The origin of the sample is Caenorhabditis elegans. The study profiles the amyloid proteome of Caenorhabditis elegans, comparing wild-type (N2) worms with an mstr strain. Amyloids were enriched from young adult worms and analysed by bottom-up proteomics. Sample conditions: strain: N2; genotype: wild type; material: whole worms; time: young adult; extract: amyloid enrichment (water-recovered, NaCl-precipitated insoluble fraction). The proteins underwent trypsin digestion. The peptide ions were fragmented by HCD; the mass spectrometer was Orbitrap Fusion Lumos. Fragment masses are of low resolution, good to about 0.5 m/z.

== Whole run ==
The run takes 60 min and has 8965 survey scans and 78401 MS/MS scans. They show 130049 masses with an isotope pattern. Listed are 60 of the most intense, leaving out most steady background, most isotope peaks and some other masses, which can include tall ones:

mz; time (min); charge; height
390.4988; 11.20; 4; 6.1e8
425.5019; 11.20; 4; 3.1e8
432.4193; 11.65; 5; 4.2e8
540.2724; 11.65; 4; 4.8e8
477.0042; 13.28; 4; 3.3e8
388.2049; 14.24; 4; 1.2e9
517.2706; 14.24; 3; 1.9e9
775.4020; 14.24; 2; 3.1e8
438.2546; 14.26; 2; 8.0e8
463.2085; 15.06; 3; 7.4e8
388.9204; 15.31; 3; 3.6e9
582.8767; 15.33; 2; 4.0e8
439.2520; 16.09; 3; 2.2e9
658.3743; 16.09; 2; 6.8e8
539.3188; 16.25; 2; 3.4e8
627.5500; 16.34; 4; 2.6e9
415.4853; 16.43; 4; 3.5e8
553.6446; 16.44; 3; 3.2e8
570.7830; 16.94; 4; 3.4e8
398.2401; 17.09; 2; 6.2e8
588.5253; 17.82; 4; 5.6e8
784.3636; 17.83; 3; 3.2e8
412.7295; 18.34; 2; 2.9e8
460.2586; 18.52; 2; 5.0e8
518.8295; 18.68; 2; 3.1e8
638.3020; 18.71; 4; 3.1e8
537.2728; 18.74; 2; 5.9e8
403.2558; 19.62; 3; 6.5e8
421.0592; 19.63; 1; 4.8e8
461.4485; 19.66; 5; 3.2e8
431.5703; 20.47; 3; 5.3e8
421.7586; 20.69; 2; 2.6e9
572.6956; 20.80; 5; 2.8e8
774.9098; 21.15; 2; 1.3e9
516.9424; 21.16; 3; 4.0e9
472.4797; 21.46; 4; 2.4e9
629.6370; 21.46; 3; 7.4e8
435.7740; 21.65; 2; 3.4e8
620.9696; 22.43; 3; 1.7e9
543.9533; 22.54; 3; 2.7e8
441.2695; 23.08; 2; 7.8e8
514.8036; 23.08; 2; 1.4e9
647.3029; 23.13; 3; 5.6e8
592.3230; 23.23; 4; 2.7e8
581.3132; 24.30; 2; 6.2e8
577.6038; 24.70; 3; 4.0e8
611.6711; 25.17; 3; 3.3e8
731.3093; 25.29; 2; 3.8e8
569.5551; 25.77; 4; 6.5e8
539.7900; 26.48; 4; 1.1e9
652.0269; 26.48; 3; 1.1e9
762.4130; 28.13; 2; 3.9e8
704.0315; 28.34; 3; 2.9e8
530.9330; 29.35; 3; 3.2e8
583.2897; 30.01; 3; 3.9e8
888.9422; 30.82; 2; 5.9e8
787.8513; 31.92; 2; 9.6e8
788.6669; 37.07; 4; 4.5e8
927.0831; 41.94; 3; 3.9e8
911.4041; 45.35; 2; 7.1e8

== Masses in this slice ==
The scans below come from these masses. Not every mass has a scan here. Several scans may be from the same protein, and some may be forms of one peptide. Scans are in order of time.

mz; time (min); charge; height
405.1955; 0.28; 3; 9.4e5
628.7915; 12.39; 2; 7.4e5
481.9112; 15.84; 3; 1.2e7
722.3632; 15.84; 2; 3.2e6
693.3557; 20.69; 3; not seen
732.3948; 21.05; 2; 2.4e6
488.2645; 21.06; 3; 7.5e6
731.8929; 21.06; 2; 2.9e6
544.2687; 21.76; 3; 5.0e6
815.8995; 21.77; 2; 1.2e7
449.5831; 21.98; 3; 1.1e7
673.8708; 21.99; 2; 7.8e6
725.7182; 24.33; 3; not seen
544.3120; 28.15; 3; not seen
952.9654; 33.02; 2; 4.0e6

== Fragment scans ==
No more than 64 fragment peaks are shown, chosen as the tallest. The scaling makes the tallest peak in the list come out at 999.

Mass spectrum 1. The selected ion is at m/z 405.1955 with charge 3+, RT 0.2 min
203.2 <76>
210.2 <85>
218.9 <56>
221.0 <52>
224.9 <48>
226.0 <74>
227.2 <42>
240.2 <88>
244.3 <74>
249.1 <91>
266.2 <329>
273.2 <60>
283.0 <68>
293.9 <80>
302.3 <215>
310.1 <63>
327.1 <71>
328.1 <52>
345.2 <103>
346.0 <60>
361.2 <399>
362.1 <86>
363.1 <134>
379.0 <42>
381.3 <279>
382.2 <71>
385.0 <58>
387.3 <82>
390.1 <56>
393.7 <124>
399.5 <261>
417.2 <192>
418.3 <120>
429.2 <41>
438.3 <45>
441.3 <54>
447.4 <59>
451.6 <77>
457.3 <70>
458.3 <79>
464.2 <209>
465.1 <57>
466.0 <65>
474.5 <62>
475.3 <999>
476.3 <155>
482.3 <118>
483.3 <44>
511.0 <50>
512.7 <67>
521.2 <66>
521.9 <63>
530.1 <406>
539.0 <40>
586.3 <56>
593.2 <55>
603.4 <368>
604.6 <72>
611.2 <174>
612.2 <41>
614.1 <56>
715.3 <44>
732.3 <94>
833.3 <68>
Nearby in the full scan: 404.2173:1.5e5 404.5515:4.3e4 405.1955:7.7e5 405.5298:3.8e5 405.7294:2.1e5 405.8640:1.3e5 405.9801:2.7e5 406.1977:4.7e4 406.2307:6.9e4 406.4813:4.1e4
Leading candidate: HQDTEKNWR (almost certain)
Source protein: Myosin-3 (myo-3, P12844)
Explained peaks:
249.1  b2-NH3+
266.2  b2+
302.3  y4++
361.2  y2+
362.1  y2+ M+1
363.1  b3-H2O+
381.3  b3+
382.2  b3+ M+1
399.5  precursor-H2O+++
417.2  y6++
457.3  y3-H2O+
458.3  y3-NH3+
464.2  b4-H2O+
465.1  b4-H2O+ M+1
475.3  y3+
476.3  y3+ M+1
482.3  b4+
483.3  b4+ M+1
603.4  y4+
611.2  b5+
612.2  b5+ M+1
732.3  y5+

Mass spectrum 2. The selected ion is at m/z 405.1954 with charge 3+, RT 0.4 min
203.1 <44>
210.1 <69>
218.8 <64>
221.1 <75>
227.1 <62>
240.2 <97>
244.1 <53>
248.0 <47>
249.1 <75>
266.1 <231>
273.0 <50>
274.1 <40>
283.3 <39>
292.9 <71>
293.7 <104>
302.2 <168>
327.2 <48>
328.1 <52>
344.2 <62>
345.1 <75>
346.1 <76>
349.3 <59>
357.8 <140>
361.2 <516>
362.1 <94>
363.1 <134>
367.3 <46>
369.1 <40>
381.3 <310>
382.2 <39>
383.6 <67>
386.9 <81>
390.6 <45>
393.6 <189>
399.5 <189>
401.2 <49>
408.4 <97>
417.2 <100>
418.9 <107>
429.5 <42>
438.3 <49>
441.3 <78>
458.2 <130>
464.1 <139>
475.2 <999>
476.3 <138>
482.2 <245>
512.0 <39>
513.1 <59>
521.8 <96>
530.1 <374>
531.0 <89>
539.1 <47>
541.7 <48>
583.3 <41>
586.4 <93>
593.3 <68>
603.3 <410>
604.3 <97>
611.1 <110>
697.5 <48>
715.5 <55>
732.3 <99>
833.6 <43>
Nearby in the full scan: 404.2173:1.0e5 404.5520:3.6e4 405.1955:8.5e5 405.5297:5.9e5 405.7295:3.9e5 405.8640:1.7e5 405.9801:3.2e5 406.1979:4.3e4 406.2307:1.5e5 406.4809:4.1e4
Same precursor as scan 1 and at about the same time. Shared peaks include scan 1's b4+, b5+, y2+, y3+, y4+, y4++, y5+ and y6++.
Leading candidate: HQDTEKNWR (almost certain)
Source protein: Myosin-3 (myo-3, P12844)
Explained peaks:
249.1  b2-NH3+
266.1  b2+
302.2  y4++
344.2  y2-NH3+
357.8  y5-H2O++
361.2  y2+
362.1  y2+ M+1
363.1  b3-H2O+
381.3  b3+
382.2  b3+ M+1
399.5  precursor-H2O+++
408.4  y6-H2O++
417.2  y6++
458.2  y3-NH3+
464.1  b4-H2O+
475.2  y3+
476.3  y3+ M+1
482.2  b4+
603.3  y4+
604.3  y4+ M+1
611.1  b5+
732.3  y5+
833.6  y6+

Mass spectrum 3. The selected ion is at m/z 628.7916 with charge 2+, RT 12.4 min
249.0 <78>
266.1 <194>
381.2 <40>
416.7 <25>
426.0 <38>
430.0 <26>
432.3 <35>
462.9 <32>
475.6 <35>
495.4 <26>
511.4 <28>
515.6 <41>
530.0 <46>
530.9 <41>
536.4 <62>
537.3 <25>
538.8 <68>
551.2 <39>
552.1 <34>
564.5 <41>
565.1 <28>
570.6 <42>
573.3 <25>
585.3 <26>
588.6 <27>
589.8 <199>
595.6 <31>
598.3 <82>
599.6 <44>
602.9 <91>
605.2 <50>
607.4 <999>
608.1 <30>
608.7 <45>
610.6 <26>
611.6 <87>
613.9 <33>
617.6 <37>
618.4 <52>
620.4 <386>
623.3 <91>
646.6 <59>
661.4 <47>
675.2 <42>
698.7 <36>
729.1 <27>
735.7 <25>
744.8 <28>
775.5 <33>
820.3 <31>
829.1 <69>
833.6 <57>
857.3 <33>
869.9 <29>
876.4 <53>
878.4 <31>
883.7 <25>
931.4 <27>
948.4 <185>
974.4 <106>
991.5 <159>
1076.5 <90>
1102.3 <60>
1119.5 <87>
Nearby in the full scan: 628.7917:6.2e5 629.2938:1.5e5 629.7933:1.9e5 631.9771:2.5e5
Compared with scan 1, the neutral mass is about 43.00 Da heavier. The peaks in common include scan 1's b2+ and b3+. Moved by the same mass: that scan's y5+ to 775.5.
Leading candidate: HQDTEK(+43.01)NWR (highly likely)
Source protein: Myosin-3 (myo-3, P12844)
Explained peaks:
249.0  b2-NH3+
266.1  b2+
381.2  b3+
775.5  y5+
876.4  y6+
878.4  b7-H2O+
974.4  y7-NH3+
991.5  y7+
1119.5  y8+

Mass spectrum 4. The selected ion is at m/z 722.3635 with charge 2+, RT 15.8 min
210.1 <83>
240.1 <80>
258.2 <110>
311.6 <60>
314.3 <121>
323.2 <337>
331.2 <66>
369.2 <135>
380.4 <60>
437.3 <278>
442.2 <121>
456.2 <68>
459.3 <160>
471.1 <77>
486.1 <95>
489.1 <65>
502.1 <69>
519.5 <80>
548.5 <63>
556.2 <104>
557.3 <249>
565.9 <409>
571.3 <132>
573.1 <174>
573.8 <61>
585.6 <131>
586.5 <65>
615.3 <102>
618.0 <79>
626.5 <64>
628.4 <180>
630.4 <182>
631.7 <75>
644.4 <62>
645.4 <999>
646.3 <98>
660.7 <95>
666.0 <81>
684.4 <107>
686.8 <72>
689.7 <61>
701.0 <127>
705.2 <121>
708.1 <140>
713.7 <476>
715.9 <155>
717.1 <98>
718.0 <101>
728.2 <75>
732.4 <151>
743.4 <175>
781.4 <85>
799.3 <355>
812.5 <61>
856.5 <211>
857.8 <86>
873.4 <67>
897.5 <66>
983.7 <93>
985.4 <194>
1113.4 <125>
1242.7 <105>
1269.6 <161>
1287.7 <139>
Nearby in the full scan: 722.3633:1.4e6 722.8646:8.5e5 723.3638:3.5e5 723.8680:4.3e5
Leading candidate: AIEQELDGEQRR (almost certain)
Source protein: Myosin-3 (myo-3, P12844)
Explained peaks:
331.2  y2+
437.3  y7++
442.2  b4+
459.3  y3+
565.9  y9++
571.3  b5+ or y4-NH3+
628.4  y5-NH3+
630.4  y10++
645.4  y5+
646.3  y5+ M+1
684.4  b6+
686.8  y11++
713.7  precursor-H2O++
781.4  b7-H2O+
799.3  b7+
873.4  y7+
985.4  b9+
1113.4  b10+
1269.6  b11+

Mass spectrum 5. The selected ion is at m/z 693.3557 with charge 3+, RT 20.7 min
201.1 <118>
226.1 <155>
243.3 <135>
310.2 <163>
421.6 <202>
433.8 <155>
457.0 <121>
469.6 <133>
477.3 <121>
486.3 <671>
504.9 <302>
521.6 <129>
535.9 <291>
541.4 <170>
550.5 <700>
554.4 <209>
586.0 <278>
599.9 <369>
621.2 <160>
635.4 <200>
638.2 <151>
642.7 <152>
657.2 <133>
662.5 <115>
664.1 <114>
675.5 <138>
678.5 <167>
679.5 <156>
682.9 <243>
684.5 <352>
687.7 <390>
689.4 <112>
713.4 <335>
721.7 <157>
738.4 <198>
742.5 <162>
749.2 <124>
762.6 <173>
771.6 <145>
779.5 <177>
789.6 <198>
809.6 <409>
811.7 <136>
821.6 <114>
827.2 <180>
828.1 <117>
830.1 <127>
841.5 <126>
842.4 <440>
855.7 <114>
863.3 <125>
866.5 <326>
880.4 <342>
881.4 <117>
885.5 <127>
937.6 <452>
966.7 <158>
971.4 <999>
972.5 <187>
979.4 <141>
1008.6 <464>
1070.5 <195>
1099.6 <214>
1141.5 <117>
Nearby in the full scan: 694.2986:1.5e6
Leading candidate: RQVEEAEEVAASNLNKYK (almost certain)
Source protein: Myosin-3 (myo-3, P12844)
Explained peaks:
310.2  y2+
433.8  y7++
486.3  b8++
504.9  y9++
535.9  b9++
554.4  y10++
687.7  precursor-H2O+++
713.4  b6+
779.5  y6+
842.4  b7+
866.5  y7+
937.6  y8+
966.7  b17++
971.4  b8+
972.5  b8+ M+1
1008.6  y9+
1070.5  b9+

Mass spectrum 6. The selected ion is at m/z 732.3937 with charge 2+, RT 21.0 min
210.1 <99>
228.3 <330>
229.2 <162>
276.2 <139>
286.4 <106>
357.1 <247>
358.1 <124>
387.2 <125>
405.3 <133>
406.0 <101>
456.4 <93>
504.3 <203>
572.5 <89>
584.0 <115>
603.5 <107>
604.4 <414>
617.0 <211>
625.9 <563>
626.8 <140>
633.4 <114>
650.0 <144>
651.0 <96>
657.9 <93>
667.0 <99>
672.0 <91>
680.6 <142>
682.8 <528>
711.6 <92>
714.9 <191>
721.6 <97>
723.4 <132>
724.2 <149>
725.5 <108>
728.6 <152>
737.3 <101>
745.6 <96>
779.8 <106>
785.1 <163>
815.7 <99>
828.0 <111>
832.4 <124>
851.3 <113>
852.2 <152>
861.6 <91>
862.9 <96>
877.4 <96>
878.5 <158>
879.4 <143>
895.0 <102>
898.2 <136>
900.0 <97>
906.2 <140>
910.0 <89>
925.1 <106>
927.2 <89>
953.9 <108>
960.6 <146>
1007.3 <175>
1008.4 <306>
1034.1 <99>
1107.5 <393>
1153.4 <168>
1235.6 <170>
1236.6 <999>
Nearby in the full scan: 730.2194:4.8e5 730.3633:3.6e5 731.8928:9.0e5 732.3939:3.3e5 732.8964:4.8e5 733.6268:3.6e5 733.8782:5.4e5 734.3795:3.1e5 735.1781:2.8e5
Leading candidate: VKEVEFQVVEEK selected as M+1 (about even); else VKEVEFQ(+0.98)VVEEK (about even)
Source protein: Myosin-3 (myo-3, P12844)
Explained peaks for the first candidate:
210.1  b2-H2O+
228.3  b2+
276.2  y2+
357.1  b3+
387.2  y3-H2O+
405.3  y3+
456.4  b4+
504.3  y4+
603.5  y5+
682.8  y11++
878.5  y7+
1007.3  y8+
1235.6  y10+

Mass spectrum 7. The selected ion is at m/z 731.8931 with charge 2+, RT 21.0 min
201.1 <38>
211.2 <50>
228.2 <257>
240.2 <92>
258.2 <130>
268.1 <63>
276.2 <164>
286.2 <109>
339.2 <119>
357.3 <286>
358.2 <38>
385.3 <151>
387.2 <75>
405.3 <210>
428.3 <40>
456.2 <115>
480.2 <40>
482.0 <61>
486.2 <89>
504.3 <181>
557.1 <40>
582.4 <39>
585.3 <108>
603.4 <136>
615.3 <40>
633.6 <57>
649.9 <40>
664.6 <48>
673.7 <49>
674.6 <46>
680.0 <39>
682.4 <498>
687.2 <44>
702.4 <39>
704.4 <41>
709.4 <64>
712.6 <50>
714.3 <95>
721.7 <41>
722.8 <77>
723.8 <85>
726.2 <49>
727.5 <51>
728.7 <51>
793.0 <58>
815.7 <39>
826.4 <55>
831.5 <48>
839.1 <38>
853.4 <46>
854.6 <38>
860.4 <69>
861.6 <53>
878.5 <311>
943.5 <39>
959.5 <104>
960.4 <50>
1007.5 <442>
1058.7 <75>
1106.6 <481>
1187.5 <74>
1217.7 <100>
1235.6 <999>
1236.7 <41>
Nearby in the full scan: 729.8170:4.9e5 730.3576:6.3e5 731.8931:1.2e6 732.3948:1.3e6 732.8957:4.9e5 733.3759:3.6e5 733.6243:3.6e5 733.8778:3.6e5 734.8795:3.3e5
Leading candidate: VKEVEFQVVEEK (almost certain)
Source protein: Myosin-3 (myo-3, P12844)
Explained peaks:
211.2  b2-NH3+
228.2  b2+
258.2  y2-H2O+
276.2  y2+
339.2  b3-H2O+
357.3  b3+
358.2  b3+ M+1
387.2  y3-H2O+
405.3  y3+
428.3  a4+
456.2  b4+
486.2  y4-H2O+
504.3  y4+
585.3  b5+
603.4  y5+
682.4  y11++
704.4  a6+
714.3  b6-H2O+ or y6-NH3+
878.5  y7+
959.5  b8+
960.4  b8+ M+1
1007.5  y8+
1058.7  b9+
1106.6  y9+
1187.5  b10+
1217.7  y10-H2O+
1235.6  y10+
1236.7  y10+ M+1

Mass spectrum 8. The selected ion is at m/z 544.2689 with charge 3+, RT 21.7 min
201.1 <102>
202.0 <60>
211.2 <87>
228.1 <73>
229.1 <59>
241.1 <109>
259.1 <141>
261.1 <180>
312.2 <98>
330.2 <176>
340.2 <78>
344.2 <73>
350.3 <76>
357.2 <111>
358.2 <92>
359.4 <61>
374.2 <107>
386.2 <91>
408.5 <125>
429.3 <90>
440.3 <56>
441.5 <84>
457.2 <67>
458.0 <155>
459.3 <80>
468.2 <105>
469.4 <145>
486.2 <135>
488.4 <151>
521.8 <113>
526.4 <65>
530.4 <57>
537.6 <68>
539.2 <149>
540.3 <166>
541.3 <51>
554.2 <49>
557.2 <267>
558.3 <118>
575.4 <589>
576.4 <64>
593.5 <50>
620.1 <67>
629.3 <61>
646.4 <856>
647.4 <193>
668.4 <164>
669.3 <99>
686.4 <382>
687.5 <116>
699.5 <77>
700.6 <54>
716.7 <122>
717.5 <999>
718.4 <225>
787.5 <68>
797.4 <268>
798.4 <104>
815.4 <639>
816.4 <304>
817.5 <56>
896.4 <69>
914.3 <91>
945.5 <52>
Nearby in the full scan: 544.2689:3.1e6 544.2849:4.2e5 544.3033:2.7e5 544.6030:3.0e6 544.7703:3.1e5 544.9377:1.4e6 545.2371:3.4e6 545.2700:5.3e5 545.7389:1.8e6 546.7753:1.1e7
Leading candidate: QVEEAEEVAASNLNK (almost certain)
Source protein: Myosin-3 (myo-3, P12844)
Explained peaks:
228.1  b2+
261.1  y2+
340.2  b3-NH3+
350.3  y7-H2O++
357.2  b3+
374.2  y3+
408.5  b7++ or y8++
458.0  b8++
468.2  b4-H2O+
486.2  b4+
488.4  y4+
539.2  b5-H2O+
540.3  b5-NH3+
541.3  b5-NH3+ M+1
557.2  b5+
575.4  y5+
576.4  y5+ M+1
646.4  y6+
647.4  y6+ M+1
668.4  b6-H2O+
717.5  y7+
718.4  y7+ M+1
815.4  b7+
896.4  b8-H2O+
914.3  b8+
945.5  y9+

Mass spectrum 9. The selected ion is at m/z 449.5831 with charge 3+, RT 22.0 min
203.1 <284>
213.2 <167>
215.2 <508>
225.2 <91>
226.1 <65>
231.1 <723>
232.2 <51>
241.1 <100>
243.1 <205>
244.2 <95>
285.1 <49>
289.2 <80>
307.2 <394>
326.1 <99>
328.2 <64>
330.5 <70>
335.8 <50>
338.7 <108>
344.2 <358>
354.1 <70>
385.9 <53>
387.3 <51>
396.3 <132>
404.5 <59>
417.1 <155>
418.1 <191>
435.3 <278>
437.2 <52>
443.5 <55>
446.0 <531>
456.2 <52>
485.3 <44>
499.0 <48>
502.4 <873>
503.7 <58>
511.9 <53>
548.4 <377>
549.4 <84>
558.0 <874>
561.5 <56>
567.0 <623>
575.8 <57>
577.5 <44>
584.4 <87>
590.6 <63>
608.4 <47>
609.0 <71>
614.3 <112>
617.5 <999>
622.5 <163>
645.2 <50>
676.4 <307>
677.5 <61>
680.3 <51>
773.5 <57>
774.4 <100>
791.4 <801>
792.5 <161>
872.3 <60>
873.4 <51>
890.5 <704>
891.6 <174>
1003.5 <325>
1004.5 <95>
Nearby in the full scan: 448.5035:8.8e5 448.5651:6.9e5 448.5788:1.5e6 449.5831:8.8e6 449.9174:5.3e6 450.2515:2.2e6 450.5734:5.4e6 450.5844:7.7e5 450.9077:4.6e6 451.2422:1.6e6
Leading candidate: LTELVDKLQC(+57.02)K (almost certain)
Source protein: Myosin-3 (myo-3, P12844)
Explained peaks:
215.2  b2+
289.2  y2-H2O+
307.2  y2+
326.1  b3-H2O+
338.7  y5++
344.2  b3+
396.3  y6++
417.1  y3-H2O+
435.3  y3+
446.0  y7++
502.4  y8++
511.9  b9-H2O++
548.4  y4+
549.4  y4+ M+1
567.0  y9++
608.4  y10-H2O++
617.5  y10++
676.4  y5+
677.5  y5+ M+1
774.4  y6-NH3+
791.4  y6+
792.5  y6+ M+1
890.5  y7+
891.6  y7+ M+1
1003.5  y8+
1004.5  y8+ M+1

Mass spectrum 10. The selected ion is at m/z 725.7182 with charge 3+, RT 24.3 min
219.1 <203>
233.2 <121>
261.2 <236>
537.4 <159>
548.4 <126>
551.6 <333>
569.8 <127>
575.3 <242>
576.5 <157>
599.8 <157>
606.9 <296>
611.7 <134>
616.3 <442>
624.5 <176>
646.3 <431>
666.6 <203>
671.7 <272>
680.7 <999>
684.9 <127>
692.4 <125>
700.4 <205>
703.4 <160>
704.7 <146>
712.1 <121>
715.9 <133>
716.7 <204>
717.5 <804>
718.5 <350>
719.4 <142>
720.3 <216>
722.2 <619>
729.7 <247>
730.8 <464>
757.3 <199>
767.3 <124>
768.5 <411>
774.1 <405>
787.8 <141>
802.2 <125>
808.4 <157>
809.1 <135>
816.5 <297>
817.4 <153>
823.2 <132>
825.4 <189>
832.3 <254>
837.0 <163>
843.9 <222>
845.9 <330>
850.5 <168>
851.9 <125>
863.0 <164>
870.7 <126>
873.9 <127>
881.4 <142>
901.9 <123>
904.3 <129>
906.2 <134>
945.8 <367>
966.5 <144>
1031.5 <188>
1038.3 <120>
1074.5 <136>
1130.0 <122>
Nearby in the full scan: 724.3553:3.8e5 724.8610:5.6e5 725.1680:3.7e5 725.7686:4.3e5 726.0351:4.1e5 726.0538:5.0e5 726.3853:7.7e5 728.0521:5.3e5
Against scan 8, this peptide measures about 544.35 Da heavier. Recurring here: scan 8's y5+, y6+, y7+ and y9+.
Leading candidate: IFKRQVEEAEEVAASNLNK (almost certain)
Source protein: Myosin-3 (myo-3, P12844)
Explained peaks:
233.2  a2+
261.2  y2+ or b2+
551.6  b9++
575.3  y5+
616.3  b10++
646.3  y6+
680.7  b11++
700.4  y7-NH3+
717.5  y7+
718.5  y7+ M+1
816.5  y8+
817.4  y8+ M+1
945.8  y9+
1031.5  y18++
1074.5  y10+

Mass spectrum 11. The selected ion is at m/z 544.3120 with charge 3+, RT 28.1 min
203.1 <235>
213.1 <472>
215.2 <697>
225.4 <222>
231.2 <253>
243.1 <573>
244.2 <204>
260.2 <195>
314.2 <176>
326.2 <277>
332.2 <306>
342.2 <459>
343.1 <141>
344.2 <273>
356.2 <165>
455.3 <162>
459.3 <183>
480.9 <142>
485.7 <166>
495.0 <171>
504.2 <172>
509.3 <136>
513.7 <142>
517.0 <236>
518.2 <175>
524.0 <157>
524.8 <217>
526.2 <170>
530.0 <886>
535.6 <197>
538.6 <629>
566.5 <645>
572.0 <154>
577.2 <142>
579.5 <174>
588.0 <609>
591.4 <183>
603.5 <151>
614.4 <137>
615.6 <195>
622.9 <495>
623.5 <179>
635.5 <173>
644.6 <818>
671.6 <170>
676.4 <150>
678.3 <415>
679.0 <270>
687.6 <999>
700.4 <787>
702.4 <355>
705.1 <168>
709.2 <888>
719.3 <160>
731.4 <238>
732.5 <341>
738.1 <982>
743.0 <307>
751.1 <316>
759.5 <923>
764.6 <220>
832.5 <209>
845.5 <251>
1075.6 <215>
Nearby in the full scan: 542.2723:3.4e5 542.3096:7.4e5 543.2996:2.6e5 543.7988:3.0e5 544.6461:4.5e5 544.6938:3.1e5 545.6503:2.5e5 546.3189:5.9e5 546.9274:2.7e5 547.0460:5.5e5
Compared with scan 9, the neutral mass is about 284.19 Da heavier. Recurring here: scan 9's b2+ and b3+. Moved by the same mass, divided by the ion's charge: scan 9's y2+ to 591.4 (y4+ here), y3+ to 719.3 (y5+ here), y4+ to 832.5 (y6+ here), y5++ to 480.9 (y7++ here), y6+ to 1075.6 (y8+ here).
Leading candidate: LTELVDKLQC(+57.02)K(+43.01)LK (more likely than not)
Source protein: Myosin-3 (myo-3, P12844), if the peptide is right
Explained peaks:
215.2  b2+
260.2  y2+
326.2  b3-H2O+
344.2  b3+
480.9  y7++
588.0  y9++
591.4  y4+
644.6  y10++
709.2  y11++
719.3  y5+
743.0  b12++
759.5  y12++
832.5  y6+
1075.6  y8+

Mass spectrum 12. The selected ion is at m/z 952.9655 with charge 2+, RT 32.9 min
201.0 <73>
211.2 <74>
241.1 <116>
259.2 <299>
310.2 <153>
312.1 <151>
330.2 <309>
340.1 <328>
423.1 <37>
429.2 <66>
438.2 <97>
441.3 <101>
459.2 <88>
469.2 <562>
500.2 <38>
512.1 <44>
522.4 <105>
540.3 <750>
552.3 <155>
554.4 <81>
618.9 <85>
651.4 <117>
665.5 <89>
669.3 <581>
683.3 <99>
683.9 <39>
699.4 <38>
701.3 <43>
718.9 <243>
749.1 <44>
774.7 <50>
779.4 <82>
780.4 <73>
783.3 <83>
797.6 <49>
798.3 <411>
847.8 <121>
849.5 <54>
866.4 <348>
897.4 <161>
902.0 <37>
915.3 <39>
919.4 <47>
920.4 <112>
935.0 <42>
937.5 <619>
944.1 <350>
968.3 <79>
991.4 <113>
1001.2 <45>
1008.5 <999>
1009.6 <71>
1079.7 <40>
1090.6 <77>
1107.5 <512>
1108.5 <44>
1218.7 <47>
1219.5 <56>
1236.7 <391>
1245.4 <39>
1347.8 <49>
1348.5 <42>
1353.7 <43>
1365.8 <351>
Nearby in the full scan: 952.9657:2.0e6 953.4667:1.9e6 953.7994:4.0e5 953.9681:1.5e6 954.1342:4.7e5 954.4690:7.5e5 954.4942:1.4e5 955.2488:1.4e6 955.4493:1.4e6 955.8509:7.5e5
Relative to scan 5, this peptide measures about 173.13 Da lighter. The peaks in common include scan 5's y2+, y6+, y7+, y8+, y9+ and y10++. Shifted by that mass: scan 5's b6+ to 540.3 (b5+ here), b7+ to 669.3 (b6+ here), b8+ to 798.3 (b7+ here), b9+ to 897.4 (b8+ here).
Leading candidate: (-17.03)-QVEEAEEVAASNLNKYK (almost certain)
Source protein: Myosin-3 (myo-3, P12844)
Explained peaks:
211.2  b2+
310.2  y2+
312.1  a3+
340.1  b3+
438.2  y3+
441.3  a4+
469.2  b4+
522.4  b5-H2O+
540.3  b5+
552.3  y4+
554.4  y10++
618.9  y11++
651.4  b6-H2O+
665.5  y5+
669.3  b6+
683.3  y12++
718.9  y13++
779.4  y6+
783.3  y14++
798.3  b7+
847.8  y15++
849.5  y7-NH3+
866.4  y7+
897.4  b8+
937.5  y8+
944.1  precursor-H2O++
1008.5  y9+
1009.6  y9+ M+1
1090.6  y10-NH3+
1107.5  y10+
1218.7  y11-H2O+
1236.7  y11+
1347.8  y12-H2O+
1353.7  b13+
1365.8  y12+

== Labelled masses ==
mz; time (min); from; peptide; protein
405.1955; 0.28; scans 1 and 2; HQDTEKNWR; myo-3
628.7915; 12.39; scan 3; HQDTEK(+43.01)NWR; myo-3
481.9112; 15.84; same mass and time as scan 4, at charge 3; AIEQELDGEQRR; myo-3
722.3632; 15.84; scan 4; AIEQELDGEQRR; myo-3
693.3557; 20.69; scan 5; RQVEEAEEVAASNLNKYK; myo-3
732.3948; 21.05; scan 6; VKEVEFQVVEEK selected as M+1 (uncertain); myo-3
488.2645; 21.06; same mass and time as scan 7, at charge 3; VKEVEFQVVEEK; myo-3
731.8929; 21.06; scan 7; VKEVEFQVVEEK; myo-3
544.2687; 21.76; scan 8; QVEEAEEVAASNLNK; myo-3
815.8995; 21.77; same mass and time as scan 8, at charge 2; QVEEAEEVAASNLNK; myo-3
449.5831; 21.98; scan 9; LTELVDKLQC(+57.02)K; myo-3
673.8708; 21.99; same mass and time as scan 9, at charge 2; LTELVDKLQC(+57.02)K; myo-3
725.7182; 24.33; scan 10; IFKRQVEEAEEVAASNLNK; myo-3
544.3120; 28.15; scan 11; LTELVDKLQC(+57.02)K(+43.01)LK (uncertain); myo-3, if the peptide is right
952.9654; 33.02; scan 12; (-17.03)-QVEEAEEVAASNLNKYK; myo-3

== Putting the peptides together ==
- Scans 1, 2, 3, 4, 5, 6, 7, 8, 9, 10 and 12: 8 peptides of Myosin-3 (myo-3, P12844). These scans cover residues 1834-1854, 1860-1871, 1877-1887 and 1890-1910 of its 1969 residues. Scan 11 may belong here too.